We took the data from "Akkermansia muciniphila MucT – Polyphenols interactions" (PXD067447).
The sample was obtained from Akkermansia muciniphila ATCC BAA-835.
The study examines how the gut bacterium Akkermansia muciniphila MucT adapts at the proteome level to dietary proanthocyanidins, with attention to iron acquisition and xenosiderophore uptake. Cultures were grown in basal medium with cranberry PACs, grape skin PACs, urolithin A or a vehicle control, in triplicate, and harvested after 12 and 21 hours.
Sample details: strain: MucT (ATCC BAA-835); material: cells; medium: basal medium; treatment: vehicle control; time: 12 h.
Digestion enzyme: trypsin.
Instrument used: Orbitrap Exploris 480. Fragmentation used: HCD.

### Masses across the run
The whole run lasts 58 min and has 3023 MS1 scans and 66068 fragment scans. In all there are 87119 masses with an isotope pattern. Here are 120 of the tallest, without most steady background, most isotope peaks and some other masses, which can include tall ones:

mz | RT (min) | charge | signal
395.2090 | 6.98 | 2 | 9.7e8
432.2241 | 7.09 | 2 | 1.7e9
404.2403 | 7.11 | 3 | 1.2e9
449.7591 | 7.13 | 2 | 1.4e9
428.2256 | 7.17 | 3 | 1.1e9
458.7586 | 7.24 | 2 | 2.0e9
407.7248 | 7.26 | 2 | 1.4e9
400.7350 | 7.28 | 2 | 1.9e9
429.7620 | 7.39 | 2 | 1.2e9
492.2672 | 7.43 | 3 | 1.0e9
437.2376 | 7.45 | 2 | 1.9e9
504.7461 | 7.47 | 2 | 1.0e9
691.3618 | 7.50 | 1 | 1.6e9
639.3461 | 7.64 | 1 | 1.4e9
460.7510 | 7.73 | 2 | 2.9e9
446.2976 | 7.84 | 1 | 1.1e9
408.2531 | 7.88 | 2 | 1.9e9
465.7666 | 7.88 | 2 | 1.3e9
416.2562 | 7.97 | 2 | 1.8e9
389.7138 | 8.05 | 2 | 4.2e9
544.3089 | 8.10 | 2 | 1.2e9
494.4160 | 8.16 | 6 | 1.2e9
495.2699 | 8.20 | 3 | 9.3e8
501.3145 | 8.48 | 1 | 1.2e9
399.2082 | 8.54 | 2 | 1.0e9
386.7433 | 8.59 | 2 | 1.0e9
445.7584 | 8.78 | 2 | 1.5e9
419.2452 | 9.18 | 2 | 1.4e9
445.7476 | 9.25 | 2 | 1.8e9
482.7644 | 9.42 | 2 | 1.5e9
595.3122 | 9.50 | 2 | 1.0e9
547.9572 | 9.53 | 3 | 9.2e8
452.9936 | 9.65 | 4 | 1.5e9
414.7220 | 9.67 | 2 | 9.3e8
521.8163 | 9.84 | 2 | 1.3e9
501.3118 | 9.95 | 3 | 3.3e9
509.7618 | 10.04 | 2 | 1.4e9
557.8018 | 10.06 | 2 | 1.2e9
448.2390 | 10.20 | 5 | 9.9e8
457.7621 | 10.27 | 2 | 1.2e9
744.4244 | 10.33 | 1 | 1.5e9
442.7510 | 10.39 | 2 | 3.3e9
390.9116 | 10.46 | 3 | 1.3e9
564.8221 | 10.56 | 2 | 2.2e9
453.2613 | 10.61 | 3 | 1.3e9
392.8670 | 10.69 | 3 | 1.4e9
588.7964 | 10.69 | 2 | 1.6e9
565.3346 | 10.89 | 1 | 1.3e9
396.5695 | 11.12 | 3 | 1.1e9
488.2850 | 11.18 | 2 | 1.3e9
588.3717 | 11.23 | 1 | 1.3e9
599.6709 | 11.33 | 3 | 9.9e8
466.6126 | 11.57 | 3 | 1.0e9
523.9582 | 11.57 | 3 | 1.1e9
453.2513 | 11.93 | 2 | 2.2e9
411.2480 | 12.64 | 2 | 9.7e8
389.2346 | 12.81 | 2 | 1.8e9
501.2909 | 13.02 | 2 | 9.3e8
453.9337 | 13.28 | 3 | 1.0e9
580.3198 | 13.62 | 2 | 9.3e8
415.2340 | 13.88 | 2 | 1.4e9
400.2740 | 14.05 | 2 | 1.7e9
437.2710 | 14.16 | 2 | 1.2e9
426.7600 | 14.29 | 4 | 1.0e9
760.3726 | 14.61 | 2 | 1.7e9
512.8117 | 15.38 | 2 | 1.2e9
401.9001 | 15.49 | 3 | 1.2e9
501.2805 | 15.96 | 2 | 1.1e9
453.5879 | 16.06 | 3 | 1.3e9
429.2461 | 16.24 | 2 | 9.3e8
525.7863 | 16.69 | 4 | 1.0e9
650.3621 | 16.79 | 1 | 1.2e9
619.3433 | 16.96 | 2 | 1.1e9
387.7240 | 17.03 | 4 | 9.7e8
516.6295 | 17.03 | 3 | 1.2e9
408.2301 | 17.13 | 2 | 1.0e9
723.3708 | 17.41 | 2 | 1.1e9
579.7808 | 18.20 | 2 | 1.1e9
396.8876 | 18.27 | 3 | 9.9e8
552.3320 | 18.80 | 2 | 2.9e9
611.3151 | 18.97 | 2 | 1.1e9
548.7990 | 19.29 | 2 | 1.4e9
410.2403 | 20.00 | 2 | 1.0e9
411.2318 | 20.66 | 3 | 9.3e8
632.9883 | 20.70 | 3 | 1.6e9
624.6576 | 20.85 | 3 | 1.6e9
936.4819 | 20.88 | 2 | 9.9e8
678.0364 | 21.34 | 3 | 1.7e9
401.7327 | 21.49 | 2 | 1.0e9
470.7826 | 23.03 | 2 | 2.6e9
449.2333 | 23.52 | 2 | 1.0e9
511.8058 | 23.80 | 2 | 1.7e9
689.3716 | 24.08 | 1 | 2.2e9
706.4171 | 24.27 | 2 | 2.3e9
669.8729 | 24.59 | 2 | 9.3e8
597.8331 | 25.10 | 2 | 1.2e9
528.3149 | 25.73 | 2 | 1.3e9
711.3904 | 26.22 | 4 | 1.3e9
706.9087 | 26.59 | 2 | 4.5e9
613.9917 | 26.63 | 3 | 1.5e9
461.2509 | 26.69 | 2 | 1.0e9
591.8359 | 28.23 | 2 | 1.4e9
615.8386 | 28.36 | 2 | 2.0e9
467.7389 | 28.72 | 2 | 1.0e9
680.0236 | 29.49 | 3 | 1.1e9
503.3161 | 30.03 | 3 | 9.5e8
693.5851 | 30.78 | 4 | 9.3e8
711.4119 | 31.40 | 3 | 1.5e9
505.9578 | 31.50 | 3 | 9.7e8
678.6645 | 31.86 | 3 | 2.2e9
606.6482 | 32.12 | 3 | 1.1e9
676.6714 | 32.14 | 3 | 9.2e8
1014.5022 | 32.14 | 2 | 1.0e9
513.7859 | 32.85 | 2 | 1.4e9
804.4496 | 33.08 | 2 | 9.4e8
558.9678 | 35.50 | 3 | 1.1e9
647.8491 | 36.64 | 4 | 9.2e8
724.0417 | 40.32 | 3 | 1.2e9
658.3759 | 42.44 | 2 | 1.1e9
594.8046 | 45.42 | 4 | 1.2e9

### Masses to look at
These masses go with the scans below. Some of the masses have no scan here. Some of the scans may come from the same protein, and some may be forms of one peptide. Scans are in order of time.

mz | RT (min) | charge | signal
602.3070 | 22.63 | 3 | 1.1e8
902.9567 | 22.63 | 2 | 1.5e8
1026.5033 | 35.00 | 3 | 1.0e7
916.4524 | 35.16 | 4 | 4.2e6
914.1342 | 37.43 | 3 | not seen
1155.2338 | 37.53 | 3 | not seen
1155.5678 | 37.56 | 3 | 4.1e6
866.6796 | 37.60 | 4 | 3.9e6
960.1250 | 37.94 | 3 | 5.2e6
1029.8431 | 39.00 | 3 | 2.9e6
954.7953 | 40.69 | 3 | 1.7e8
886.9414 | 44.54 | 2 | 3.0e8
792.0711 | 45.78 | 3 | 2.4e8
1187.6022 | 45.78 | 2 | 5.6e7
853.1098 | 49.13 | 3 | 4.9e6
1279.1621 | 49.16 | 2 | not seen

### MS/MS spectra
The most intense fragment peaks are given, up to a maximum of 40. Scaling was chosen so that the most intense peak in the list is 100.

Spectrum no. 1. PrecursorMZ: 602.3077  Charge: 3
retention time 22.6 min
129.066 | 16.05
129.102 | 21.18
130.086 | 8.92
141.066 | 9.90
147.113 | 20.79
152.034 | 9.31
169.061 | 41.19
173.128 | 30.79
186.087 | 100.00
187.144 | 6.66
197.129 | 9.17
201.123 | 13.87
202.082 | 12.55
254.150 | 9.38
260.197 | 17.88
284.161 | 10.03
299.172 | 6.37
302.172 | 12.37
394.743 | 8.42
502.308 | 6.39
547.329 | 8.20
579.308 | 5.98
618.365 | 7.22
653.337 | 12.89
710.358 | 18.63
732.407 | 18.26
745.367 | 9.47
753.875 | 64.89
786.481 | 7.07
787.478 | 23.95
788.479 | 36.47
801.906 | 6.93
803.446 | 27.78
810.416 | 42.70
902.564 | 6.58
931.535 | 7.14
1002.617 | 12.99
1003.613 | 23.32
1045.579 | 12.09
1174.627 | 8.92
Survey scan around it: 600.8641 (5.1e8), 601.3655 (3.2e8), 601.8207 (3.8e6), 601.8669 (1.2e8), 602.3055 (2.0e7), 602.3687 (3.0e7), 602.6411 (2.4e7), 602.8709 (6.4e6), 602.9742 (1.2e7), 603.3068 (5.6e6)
Suggested sequence: GQISNMENKANAC[+71.0371]ILK, 90%
Source protein: Elongation factor G (fusA, B2UMU2)
Peak assignments: 147.113 (y1) | 260.197 (y2) | 187.144 (y3^2+) | 547.329 (y4) | 618.365 (y5) | 732.407 (y6) | 803.446 (y7) | 931.535 (y8) | 1045.579 (y9) | 1174.627 (y10) | 653.337 (y11^2+) | 710.358 (y12^2+) | 753.875 (y13^2+) | 810.416 (y14^2+) | 186.087 (b2) | 299.172 (b3) | 129.102 (y1-18) | 130.086 (y1-17) | 579.308 (y10-17^2+) | 745.367 (y13-17^2+) | 801.906 (y14-17^2+) | 169.061 (b2-17) | 173.128 (internal-IS-28) | 201.123 (internal-IS) | 202.082 (internal-SN)

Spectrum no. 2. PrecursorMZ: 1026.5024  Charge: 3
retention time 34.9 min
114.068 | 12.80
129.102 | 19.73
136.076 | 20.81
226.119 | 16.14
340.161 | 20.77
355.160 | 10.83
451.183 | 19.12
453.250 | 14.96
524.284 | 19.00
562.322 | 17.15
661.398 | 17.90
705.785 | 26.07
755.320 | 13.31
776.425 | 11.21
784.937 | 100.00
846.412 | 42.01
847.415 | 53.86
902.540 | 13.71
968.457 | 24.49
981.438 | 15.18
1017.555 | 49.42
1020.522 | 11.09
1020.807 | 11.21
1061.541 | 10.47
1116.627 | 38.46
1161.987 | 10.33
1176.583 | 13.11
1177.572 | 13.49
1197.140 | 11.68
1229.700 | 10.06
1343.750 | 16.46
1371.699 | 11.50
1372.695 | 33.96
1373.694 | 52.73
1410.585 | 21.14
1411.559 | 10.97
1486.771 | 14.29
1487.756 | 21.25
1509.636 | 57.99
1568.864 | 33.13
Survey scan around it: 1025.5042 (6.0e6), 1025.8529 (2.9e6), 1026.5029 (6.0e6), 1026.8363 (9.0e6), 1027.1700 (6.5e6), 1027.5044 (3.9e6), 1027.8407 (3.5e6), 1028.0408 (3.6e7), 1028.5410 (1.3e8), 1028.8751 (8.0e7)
Suggested sequence: ASYSM[+15.9949]EPSHFEQVPQNLVDQIVSEKAK, 90%
Source protein: Elongation factor G (fusA, B2UMU2)
Peak assignments: 562.322 (y5) | 661.398 (y6) | 902.540 (y8) | 1017.555 (y9) | 1116.627 (y10) | 1229.700 (y11) | 1343.750 (y12) | 1568.864 (y14) | 784.937 (y14^2+) | 1197.140 (y21^2+) | 1410.585 (b12) | 705.785 (b12^2+) | 1509.636 (b13) | 755.320 (b13^2+) | 981.438 (b17^2+) | 129.102 (y1-18) | 776.425 (y14-17^2+) | 226.119 (internal-PQ) | 340.161 (internal-PQN) | 136.076 (Y immonium)

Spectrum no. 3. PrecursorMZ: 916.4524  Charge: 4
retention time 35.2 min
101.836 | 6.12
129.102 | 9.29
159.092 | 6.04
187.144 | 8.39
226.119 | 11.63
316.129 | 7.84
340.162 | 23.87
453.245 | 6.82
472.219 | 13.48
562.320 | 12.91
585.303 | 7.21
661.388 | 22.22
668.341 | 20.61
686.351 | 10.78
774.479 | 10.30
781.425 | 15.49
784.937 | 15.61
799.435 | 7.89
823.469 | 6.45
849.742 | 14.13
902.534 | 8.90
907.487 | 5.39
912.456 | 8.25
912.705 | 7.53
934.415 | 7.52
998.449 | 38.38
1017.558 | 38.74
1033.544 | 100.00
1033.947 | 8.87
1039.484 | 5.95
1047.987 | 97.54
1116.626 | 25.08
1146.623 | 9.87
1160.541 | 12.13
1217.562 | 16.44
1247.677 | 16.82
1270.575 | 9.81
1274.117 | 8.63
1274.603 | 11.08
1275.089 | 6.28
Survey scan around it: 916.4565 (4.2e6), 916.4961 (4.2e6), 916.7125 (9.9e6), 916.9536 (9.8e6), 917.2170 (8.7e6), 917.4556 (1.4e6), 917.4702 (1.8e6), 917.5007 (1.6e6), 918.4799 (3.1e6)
Against scan 2, the neutral mass is about 585.30 Da heavier. Shared peaks include that scan's y5, y6, y8, y9, y10 and y14^2+. Moved by the same mass, divided by the ion's charge: that scan's b12^2+ to 998.449 (b18^2+ here), b13^2+ to 1047.987 (b19^2+ here).
Suggested sequence: TLSSGRASYSMEPSHFEQVPQNLVDQIVSEKAK, 90%
Source protein: Elongation factor G (fusA, B2UMU2)
Peak assignments: 562.320 (y5) | 661.388 (y6) | 774.479 (y7) | 902.534 (y8) | 1017.558 (y9) | 1116.626 (y10) | 784.937 (y14^2+) | 1270.575 (b12) | 934.415 (b17^2+) | 998.449 (b18^2+) | 1047.987 (b19^2+) | 1160.541 (b21^2+) | 1217.562 (b22^2+) | 849.742 (b23^3+) | 129.102 (y1-18) | 585.303 (b6-17) | 187.144 (a2) | 226.119 (internal-PQ) | 340.162 (internal-PQN) | 453.245 (internal-QVPQ)
Further peaks fit a co-eluting peptide: GVWEITLPPDALAHGQK, 2+, precursor 916.50. Ions: 472.219 (b4) | 686.351 (b6) | 799.435 (b7) | 1033.544 (y10) | 1146.623 (y11) | 1247.677 (y12)

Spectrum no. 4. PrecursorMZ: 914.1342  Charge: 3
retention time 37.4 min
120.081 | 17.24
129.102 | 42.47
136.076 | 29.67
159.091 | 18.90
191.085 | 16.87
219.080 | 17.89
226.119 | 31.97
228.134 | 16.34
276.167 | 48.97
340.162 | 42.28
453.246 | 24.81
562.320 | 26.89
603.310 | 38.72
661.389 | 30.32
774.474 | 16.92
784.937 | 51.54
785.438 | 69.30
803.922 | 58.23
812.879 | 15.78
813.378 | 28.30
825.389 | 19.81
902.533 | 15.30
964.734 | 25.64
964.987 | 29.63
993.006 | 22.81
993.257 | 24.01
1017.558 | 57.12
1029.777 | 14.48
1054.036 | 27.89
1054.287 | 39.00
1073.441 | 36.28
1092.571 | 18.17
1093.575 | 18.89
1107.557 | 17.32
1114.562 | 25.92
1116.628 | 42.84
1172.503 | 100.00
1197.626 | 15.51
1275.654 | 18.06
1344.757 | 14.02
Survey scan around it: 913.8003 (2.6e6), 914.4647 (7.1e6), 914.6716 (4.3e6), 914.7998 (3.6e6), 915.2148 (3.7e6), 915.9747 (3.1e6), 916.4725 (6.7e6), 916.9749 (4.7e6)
Against scan 3, this peptide measures about 922.40 Da lighter. Shared peaks include scan 3's y5, y6, y7, y8, y9, y10 and y14^2+.
Suggested sequence: SMEPSHFEQVPQNLVDQIVSEKAK, 90%
Source protein: Elongation factor G (fusA, B2UMU2)
Peak assignments: 562.320 (y5) | 661.389 (y6) | 774.474 (y7) | 902.533 (y8) | 1017.558 (y9) | 1116.628 (y10) | 784.937 (y14^2+) | 219.080 (b2) | 1073.441 (b9) | 1172.503 (b10) | 812.879 (b14^2+) | 129.102 (y1-18) | 191.085 (a2) | 340.162 (internal-PQN) | 453.246 (internal-QVPQ) | 120.081 (F immonium) | 785.438 (y14^2+ iso1) | 813.378 (b14^2+ iso1)

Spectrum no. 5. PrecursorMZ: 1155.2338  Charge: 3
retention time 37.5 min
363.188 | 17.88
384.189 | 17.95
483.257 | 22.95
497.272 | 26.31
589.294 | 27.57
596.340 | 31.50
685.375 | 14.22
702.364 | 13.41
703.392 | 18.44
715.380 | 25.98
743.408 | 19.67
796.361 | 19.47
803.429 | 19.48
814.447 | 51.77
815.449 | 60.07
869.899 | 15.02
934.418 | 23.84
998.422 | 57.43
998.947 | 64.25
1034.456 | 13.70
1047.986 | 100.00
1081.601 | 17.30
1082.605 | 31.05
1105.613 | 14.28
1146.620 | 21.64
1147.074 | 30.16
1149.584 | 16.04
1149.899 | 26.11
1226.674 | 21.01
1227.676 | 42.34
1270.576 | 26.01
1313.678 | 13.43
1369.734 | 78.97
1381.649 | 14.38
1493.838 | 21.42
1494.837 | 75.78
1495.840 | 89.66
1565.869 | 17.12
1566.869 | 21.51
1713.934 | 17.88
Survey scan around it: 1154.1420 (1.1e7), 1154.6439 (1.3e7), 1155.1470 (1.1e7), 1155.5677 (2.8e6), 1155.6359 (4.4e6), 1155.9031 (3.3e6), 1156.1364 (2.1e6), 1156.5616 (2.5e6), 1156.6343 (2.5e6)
Relative to scan 3, the neutral mass is about 199.10 Da lighter. The peaks in common include scan 3's b12, b17^2+ and b19^2+. Moved by the same mass, divided by the ion's charge: that scan's y14^2+ to 685.375 (y12^2+ here).
Suggested sequence: TLSSGRASYSMEPSHFEQVPQNLVDQIVSEK, 60%
Source protein: Elongation factor G (fusA, B2UMU2), if the peptide is right
Peak assignments: 363.188 (y3) | 1369.734 (y12) | 685.375 (y12^2+) | 1270.576 (b12) | 796.361 (b15^2+) | 869.899 (b16^2+) | 934.418 (b17^2+) | 1047.986 (b19^2+)
Further peaks fit a co-eluting peptide: VPASQIFAPGLPVQVTIKDQQA, 2+, precursor 1154.15. Ions: 483.257 (b5) | 589.294 (y5) | 596.340 (b6) | 743.408 (b7) | 803.429 (y7) | 814.447 (b8) | 1081.601 (b11) | 1226.674 (y11) | 1493.838 (y14)

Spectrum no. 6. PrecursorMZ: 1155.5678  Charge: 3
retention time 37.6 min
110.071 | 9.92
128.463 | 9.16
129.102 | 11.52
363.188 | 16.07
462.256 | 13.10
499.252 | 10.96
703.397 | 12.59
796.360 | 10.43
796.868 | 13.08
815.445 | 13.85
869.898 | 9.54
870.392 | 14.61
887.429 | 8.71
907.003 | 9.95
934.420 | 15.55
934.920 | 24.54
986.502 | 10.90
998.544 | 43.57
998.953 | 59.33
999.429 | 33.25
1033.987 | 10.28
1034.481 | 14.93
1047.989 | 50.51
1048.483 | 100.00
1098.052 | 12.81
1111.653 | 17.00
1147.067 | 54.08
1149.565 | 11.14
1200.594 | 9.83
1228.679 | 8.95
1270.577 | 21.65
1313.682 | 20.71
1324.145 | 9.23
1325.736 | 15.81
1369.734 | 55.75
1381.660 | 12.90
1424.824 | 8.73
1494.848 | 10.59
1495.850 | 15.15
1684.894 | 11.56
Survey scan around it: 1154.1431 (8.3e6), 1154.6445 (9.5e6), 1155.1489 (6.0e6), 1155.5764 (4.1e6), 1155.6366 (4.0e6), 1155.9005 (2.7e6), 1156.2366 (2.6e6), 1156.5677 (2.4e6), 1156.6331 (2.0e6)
Suggested sequence: TLSSGRASYSMEPSHFEQ[+0.9840]VPQNLVDQIVSEK, 80% / TLSSGRASYSMEPSHFEQVPQNLVDQIVSEK with an M+1 precursor, 5%
The extra dalton could be deamidation or an isotope peak.
Source protein: Elongation factor G (fusA, B2UMU2)
Peak assignments under the best match: 363.188 (y3) | 462.256 (y4) | 703.397 (y6) | 1369.734 (y12) | 1098.052 (y19^2+) | 1270.577 (b12) | 796.360 (b15^2+) | 869.898 (b16^2+) | 934.420 (b17^2+) | 998.953 (b18^2+) | 1048.483 (b19^2+) | 1324.145 (b24^2+) | 1381.660 (b25^2+) | 129.102 (y1-18) | 1149.565 (parent-18^3+) | 110.071 (H immonium) | 796.868 (b15^2+ iso1) | 934.920 (b17^2+ iso1)

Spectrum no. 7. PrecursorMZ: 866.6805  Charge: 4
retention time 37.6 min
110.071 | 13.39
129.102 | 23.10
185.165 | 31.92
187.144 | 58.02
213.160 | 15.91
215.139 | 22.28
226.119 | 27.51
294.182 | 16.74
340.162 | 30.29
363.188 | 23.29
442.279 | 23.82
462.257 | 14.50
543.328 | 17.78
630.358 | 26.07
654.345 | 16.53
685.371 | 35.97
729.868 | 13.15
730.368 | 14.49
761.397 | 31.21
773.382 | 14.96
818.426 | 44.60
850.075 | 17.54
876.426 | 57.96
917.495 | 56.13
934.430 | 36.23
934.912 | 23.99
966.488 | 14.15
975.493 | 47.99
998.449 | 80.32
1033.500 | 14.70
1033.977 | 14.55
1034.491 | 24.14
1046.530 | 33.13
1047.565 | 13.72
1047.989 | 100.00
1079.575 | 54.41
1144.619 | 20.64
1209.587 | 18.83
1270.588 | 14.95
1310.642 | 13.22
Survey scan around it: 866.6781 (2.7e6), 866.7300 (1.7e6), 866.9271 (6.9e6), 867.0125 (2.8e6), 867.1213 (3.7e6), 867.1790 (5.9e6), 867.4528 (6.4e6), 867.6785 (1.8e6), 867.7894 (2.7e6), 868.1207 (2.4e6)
Suggested sequence: TLSSGRASYSMEPSHFEQVPQNLVDQIVSEK, 90%
Source protein: Elongation factor G (fusA, B2UMU2)
Peak assignments: 363.188 (y3) | 462.257 (y4) | 818.426 (y7) | 917.495 (y8) | 1144.619 (y10) | 685.371 (y12^2+) | 215.139 (b2) | 998.449 (b18^2+) | 1047.989 (b19^2+) | 129.102 (y1-18) | 187.144 (a2) | 185.165 (internal-LV-28) | 213.160 (internal-LV) | 226.119 (internal-PQ) | 340.162 (internal-PQN) | 110.071 (H immonium)
Further peaks fit a co-eluting peptide: KPGEEIPAGSLPLTYAVDMSTPVAR, 3+, precursor 867.12. Ions: 442.279 (y4) | 543.328 (y5) | 630.358 (y6) | 654.345 (b6) | 761.397 (y7) | 876.426 (y8) | 966.488 (b10) | 975.493 (y9) | 1046.530 (y10) | 1079.575 (b11) | 1209.587 (y11) | 1310.642 (y12)

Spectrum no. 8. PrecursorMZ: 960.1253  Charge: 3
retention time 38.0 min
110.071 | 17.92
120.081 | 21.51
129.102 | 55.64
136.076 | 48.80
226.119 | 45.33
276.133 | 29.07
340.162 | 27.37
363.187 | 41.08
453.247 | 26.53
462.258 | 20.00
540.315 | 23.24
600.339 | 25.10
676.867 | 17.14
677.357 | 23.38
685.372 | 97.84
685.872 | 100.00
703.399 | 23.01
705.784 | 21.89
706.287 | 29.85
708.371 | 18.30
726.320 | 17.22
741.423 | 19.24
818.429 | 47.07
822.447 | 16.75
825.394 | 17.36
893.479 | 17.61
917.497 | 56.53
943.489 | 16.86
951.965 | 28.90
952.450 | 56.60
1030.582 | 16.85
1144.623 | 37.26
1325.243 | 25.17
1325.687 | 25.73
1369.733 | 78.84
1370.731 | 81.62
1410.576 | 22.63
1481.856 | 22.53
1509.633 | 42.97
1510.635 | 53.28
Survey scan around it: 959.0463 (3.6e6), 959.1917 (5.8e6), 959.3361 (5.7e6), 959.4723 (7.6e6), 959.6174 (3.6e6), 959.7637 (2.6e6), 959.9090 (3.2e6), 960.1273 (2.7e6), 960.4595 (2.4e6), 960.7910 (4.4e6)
Against scan 2, the neutral mass is about 199.13 Da lighter. Shared peaks include that scan's b12, b12^2+ and b13. Shifted by that mass: scan 2's y5 to 363.187 (y3 here), y6 to 462.258 (y4 here), y8 to 703.399 (y6 here), y9 to 818.429 (y7 here), y10 to 917.497 (y8 here).
Suggested sequence: ASYSM[+15.9949]EPSHFEQVPQNLVDQIVSEK, 90%
Source protein: Elongation factor G (fusA, B2UMU2)
Peak assignments: 363.187 (y3) | 462.258 (y4) | 703.399 (y6) | 818.429 (y7) | 917.497 (y8) | 1030.582 (y9) | 1144.623 (y10) | 1369.733 (y12) | 685.372 (y12^2+) | 1410.576 (b12) | 705.784 (b12^2+) | 1509.633 (b13) | 129.102 (y1-18) | 676.867 (y12-17^2+) | 226.119 (internal-PQ) | 340.162 (internal-PQN) | 453.247 (internal-QVPQ) | 726.320 (internal-PSHFEQ) | 110.071 (H immonium) | 120.081 (F immonium) | 136.076 (Y immonium) | 685.872 (y12^2+ iso1) | 706.287 (b12^2+ iso1) | 1370.731 (y12 iso1) | 1510.635 (b13 iso1)

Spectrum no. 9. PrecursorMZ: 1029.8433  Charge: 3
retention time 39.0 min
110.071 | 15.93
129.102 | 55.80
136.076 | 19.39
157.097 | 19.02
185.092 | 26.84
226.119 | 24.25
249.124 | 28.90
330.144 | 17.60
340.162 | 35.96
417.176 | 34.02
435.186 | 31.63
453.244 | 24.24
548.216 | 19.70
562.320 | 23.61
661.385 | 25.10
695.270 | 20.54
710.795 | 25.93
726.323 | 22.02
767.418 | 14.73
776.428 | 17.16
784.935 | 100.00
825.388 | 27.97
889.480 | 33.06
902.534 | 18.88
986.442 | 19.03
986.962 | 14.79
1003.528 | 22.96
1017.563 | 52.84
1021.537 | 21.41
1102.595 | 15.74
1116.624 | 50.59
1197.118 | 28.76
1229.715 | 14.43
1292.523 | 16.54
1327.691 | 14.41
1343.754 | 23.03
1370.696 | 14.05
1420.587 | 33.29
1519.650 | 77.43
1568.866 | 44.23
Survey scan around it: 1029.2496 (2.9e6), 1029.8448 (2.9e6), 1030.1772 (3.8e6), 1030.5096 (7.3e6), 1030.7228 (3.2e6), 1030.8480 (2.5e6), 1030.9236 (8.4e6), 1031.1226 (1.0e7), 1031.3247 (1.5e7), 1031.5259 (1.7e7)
Against scan 2, the neutral mass is about 10.02 Da heavier. The peaks in common include scan 2's y8, y9, y10, y11, y12, y14, y14^2+ and y21^2+. Moved by the same mass, divided by the ion's charge: that scan's b12 to 1420.587, b12^2+ to 710.795, b13 to 1519.650, b17^2+ to 986.442.
Suggested sequence: [+26.0157]-ASYSMEPSHFEQVPQNLVDQIVSEKAK, 75%
Source protein: Elongation factor G (fusA, B2UMU2), if the peptide is right
Peak assignments: 562.320 (y5) | 661.385 (y6) | 902.534 (y8) | 1017.563 (y9) | 1116.624 (y10) | 1229.715 (y11) | 1343.754 (y12) | 1568.866 (y14) | 784.935 (y14^2+) | 1197.118 (y21^2+) | 1370.696 (y24^2+) | 185.092 (b2) | 435.186 (b4) | 695.270 (b6) | 1292.523 (b11) | 1420.587 (b12) | 710.795 (b12^2+) | 1519.650 (b13) | 986.442 (b17^2+) | 129.102 (y1-18) | 776.428 (y14-17^2+) | 330.144 (b3-18) | 417.176 (b4-18) | 548.216 (b5-18) | 157.097 (a2) | 226.119 (internal-PQ) | 340.162 (internal-PQN) | 453.244 (internal-QVPQ) | 726.323 (internal-PSHFEQ) | 110.071 (H immonium) | 136.076 (Y immonium)

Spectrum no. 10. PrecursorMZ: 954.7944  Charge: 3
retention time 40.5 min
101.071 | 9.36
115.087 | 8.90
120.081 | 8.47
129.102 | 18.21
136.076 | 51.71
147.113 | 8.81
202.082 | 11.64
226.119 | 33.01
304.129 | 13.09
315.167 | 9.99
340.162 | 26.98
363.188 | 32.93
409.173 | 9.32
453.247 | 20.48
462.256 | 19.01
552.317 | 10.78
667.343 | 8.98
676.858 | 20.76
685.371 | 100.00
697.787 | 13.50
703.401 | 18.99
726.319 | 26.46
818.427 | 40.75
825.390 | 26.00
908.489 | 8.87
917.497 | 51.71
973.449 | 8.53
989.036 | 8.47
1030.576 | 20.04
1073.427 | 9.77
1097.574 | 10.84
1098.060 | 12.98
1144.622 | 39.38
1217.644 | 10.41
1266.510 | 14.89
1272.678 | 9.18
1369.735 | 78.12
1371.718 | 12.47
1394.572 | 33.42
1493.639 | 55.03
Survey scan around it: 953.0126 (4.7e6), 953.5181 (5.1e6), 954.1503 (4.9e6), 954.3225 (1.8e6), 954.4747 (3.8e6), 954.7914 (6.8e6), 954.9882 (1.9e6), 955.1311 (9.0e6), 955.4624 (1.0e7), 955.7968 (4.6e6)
Compared with scan 8, this peptide measures about 15.99 Da lighter. Shared peaks include that scan's y4, y6, y7, y8, y9, y10, y12 and y12^2+. Moved by the same mass, divided by the ion's charge: that scan's b12 to 1394.572, b12^2+ to 697.787, b13 to 1493.639.
Suggested sequence: ASYSMEPSHFEQVPQNLVDQIVSEK, 99%
Source protein: Elongation factor G (fusA, B2UMU2)
Peak assignments: 147.113 (y1) | 363.188 (y3) | 462.256 (y4) | 703.401 (y6) | 818.427 (y7) | 917.497 (y8) | 1030.576 (y9) | 1144.622 (y10) | 1272.678 (y11) | 1369.735 (y12) | 685.371 (y12^2+) | 409.173 (b4) | 1266.510 (b11) | 1394.572 (b12) | 697.787 (b12^2+) | 1493.639 (b13) | 973.449 (b17^2+) | 129.102 (y1-18) | 676.858 (y12-17^2+) | 304.129 (b3-18) | 226.119 (internal-PQ) | 340.162 (internal-PQN) | 453.247 (internal-QVPQ) | 552.317 (internal-PQNLV) | 667.343 (internal-PQNLVD) | 726.319 (internal-PSHFEQ) | 101.071 (Q immonium) | 120.081 (F immonium) | 136.076 (Y immonium)

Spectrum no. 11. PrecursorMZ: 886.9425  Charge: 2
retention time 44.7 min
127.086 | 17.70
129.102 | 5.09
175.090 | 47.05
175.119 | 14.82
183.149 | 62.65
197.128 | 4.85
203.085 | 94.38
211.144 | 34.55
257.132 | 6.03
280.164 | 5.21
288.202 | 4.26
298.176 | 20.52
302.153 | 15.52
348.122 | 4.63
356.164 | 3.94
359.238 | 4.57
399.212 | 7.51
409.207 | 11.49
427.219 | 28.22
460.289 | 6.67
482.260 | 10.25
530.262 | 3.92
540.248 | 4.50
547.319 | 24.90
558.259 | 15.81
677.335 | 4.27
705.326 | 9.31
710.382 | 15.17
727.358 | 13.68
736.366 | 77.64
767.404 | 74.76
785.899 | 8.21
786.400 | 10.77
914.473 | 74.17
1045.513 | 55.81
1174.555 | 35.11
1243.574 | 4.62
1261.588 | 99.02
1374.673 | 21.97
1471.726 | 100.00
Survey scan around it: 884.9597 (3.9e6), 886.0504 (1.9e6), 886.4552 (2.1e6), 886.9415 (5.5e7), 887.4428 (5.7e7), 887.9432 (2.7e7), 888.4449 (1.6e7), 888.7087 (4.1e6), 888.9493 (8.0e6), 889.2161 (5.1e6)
Suggested sequence: AMVPLSEMFGYSTAIR, 99%
Source protein: Elongation factor G (fusA, B2UMU2)
Peak assignments: 175.119 (y1) | 288.202 (y2) | 359.238 (y3) | 460.289 (y4) | 547.319 (y5) | 710.382 (y6) | 767.404 (y7) | 914.473 (y8) | 1045.513 (y9) | 1174.555 (y10) | 1261.588 (y11) | 1374.673 (y12) | 1471.726 (y13) | 736.366 (y13^2+) | 785.899 (y14^2+) | 203.085 (b2) | 302.153 (b3) | 1243.574 (y11-18) | 727.358 (y13-18^2+) | 175.090 (a2) | 183.149 (internal-PL-28) | 197.128 (internal-VP) | 211.144 (internal-PL) | 280.164 (internal-PLS-18) | 298.176 (internal-PLS) | 348.122 (internal-SEM) | 427.219 (internal-PLSE) | 558.259 (internal-PLSEM) | 705.326 (internal-PLSEMF) | 786.400 (y14^2+ iso1)

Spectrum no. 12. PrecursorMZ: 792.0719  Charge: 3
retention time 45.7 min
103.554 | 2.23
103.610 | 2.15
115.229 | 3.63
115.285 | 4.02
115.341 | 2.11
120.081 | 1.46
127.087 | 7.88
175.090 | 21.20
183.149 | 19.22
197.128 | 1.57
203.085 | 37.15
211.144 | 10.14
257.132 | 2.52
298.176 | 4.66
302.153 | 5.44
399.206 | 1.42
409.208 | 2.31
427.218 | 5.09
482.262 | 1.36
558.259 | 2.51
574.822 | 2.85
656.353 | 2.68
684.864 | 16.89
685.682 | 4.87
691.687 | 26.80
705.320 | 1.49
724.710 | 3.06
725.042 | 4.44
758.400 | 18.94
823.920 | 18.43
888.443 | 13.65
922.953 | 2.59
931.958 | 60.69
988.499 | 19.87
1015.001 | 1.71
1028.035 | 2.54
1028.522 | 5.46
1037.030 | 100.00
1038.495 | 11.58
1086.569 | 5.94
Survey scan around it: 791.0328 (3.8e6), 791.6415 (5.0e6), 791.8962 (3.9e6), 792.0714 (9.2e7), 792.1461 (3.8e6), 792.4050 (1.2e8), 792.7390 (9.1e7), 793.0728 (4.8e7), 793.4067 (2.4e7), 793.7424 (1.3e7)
Compared with scan 11, the neutral mass is about 601.32 Da heavier. Recurring here: that scan's b2 and b3. Shifted by that mass, divided by the ion's charge: scan 11's y13^2+ to 1037.030 (y19^2+ here), y14^2+ to 1086.569 (y20^2+ here).
Suggested sequence: AMVPLSEMFGYSTAIRTLSSGR, 99%
Source protein: Elongation factor G (fusA, B2UMU2)
Peak assignments: 574.822 (y11^2+) | 656.353 (y12^2+) | 684.864 (y13^2+) | 758.400 (y14^2+) | 823.920 (y15^2+) | 888.443 (y16^2+) | 931.958 (y17^2+) | 988.499 (y18^2+) | 1037.030 (y19^2+) | 691.687 (y19^3+) | 1086.569 (y20^2+) | 724.710 (y20^3+) | 203.085 (b2) | 302.153 (b3) | 399.206 (b4) | 1028.522 (b19^2+) | 922.953 (y17-18^2+) | 175.090 (a2) | 183.149 (internal-PL-28) | 197.128 (internal-VP) | 211.144 (internal-PL) | 298.176 (internal-PLS) | 427.218 (internal-PLSE) | 558.259 (internal-PLSEM) | 120.081 (F immonium) | 725.042 (y20^3+ iso1)

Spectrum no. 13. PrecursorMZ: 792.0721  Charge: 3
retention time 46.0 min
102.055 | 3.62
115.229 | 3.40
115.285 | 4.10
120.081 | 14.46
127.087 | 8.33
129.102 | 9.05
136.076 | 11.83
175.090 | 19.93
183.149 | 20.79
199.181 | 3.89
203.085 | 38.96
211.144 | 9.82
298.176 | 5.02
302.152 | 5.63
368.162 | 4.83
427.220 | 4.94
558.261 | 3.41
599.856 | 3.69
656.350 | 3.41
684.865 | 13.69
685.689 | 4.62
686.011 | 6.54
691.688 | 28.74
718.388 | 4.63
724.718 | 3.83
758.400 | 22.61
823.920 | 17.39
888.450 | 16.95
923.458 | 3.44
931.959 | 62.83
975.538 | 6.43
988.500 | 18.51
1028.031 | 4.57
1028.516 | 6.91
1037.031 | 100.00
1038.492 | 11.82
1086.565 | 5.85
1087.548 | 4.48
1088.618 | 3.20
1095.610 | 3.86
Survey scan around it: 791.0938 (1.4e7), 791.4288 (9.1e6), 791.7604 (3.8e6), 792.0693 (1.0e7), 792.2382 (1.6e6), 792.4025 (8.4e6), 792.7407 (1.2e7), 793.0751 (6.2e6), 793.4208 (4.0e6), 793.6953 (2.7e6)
Same precursor as scan 12 and at about the same time. The peaks in common include that scan's y14^2+, y15^2+, y16^2+, y17^2+, y18^2+, y19^2+, y19^3+ and y20^2+.
Suggested sequence: AMVPLSEMFGYSTAIRTLSSGR, 90%
Source protein: Elongation factor G (fusA, B2UMU2)
Peak assignments: 656.350 (y12^2+) | 684.865 (y13^2+) | 758.400 (y14^2+) | 823.920 (y15^2+) | 888.450 (y16^2+) | 931.959 (y17^2+) | 988.500 (y18^2+) | 1037.031 (y19^2+) | 691.688 (y19^3+) | 1086.565 (y20^2+) | 203.085 (b2) | 302.152 (b3) | 1028.516 (b19^2+) | 175.090 (a2) | 183.149 (internal-PL-28) | 211.144 (internal-PL) | 298.176 (internal-PLS) | 368.162 (internal-FGY) | 427.220 (internal-PLSE) | 558.261 (internal-PLSEM) | 102.055 (E immonium) | 120.081 (F immonium) | 136.076 (Y immonium)

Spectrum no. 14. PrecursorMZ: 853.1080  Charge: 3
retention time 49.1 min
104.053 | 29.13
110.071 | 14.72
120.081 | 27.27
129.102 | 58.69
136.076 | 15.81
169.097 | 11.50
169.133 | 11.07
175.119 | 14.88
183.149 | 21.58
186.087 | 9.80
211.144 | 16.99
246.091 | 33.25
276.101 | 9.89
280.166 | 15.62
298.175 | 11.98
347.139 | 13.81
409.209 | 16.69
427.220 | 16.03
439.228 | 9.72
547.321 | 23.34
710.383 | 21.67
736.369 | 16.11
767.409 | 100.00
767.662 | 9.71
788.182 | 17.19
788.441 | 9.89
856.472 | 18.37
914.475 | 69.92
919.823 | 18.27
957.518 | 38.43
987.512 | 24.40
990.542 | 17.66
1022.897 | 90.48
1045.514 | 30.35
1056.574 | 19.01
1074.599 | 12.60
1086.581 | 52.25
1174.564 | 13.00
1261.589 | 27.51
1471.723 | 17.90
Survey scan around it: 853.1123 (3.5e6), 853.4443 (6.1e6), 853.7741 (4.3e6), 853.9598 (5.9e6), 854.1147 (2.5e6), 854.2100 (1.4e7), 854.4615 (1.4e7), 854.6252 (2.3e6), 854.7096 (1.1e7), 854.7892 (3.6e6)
Against scan 11, the neutral mass is about 784.43 Da heavier. The peaks in common include scan 11's y6, y7, y8, y9, y10, y11, y13 and y13^2+. Shifted by that mass: scan 11's b2 to 987.512 (b9 here), b3 to 1086.581 (b10 here).
Suggested sequence: ANAC[+71.0371]ILKAMVPLSEMFGYSTAIR, 65%
Source protein: Elongation factor G (fusA, B2UMU2), if the peptide is right
Peak assignments: 175.119 (y1) | 547.321 (y5) | 710.383 (y6) | 767.409 (y7) | 914.475 (y8) | 1045.514 (y9) | 1174.564 (y10) | 1261.589 (y11) | 1471.723 (y13) | 736.369 (y13^2+) | 186.087 (b2) | 856.472 (b8) | 987.512 (b9) | 1086.581 (b10) | 183.149 (internal-PL-28) | 211.144 (internal-PL) | 246.091 (internal-AC[+71.0371]) | 280.166 (internal-PLS-18) | 298.175 (internal-PLS) | 427.220 (internal-PLSE) | 104.053 (M immonium) | 120.081 (F immonium) | 136.076 (Y immonium)

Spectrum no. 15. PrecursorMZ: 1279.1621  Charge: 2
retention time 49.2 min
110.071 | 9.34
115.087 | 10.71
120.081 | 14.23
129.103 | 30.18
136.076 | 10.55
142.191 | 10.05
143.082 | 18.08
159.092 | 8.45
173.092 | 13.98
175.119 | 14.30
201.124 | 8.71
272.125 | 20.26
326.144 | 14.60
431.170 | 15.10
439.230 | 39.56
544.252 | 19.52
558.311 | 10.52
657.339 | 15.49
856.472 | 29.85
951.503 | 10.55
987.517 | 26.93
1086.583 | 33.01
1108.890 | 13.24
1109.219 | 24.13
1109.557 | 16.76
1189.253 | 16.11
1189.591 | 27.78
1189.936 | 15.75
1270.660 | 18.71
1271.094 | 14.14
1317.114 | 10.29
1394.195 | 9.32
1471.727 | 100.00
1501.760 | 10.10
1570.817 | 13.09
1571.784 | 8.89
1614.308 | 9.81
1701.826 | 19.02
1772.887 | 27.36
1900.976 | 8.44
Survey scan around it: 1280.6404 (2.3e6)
Suggested sequence: ANAC[+71.0371]ILKAMVPLSEMFGYSTAIR, 35%
Source protein: Elongation factor G (fusA, B2UMU2), if the peptide is right
Peak assignments: 175.119 (y1) | 1471.727 (y13) | 1570.817 (y14) | 1701.826 (y15) | 1772.887 (y16) | 1900.976 (y17) | 431.170 (b4) | 544.252 (b5) | 657.339 (b6) | 856.472 (b8) | 987.517 (b9) | 1086.583 (b10) | 1270.660 (parent-17^2+) | 173.092 (internal-TA) | 201.124 (internal-LS) | 120.081 (F immonium) | 136.076 (Y immonium)

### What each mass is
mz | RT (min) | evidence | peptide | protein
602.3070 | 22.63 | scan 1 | GQISNMENKANAC[+71.0371]ILK | fusA
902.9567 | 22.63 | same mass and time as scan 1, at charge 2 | GQISNMENKANAC[+71.0371]ILK | fusA
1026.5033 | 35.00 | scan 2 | ASYSM[+15.9949]EPSHFEQVPQNLVDQIVSEKAK | fusA
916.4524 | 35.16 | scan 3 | TLSSGRASYSMEPSHFEQVPQNLVDQIVSEKAK | fusA
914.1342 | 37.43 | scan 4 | SMEPSHFEQVPQNLVDQIVSEKAK | fusA
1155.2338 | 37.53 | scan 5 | TLSSGRASYSMEPSHFEQVPQNLVDQIVSEK (uncertain) | fusA, if the peptide is right
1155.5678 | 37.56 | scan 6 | TLSSGRASYSMEPSHFEQ[+0.9840]VPQNLVDQIVSEK (uncertain) | fusA
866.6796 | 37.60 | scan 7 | TLSSGRASYSMEPSHFEQVPQNLVDQIVSEK | fusA
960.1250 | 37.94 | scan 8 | ASYSM[+15.9949]EPSHFEQVPQNLVDQIVSEK | fusA
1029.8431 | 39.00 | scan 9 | [+26.0157]-ASYSMEPSHFEQVPQNLVDQIVSEKAK (uncertain) | fusA, if the peptide is right
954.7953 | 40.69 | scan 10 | ASYSMEPSHFEQVPQNLVDQIVSEK | fusA
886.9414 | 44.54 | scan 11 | AMVPLSEMFGYSTAIR | fusA
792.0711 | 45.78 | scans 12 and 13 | AMVPLSEMFGYSTAIRTLSSGR | fusA
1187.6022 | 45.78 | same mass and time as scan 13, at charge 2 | AMVPLSEMFGYSTAIRTLSSGR | fusA
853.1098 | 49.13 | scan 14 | ANAC[+71.0371]ILKAMVPLSEMFGYSTAIR (uncertain) | fusA, if the peptide is right
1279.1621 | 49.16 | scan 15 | ANAC[+71.0371]ILKAMVPLSEMFGYSTAIR (only a guess) | fusA, if the peptide is right

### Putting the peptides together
- Scans 1, 2, 3, 4, 6, 7, 8, 10, 11, 12 and 13: 8 peptides of Elongation factor G (fusA, B2UMU2). These scans cover residues 651-715 of its 715 residues. Scans 5, 9, 14 and 15 may belong here too.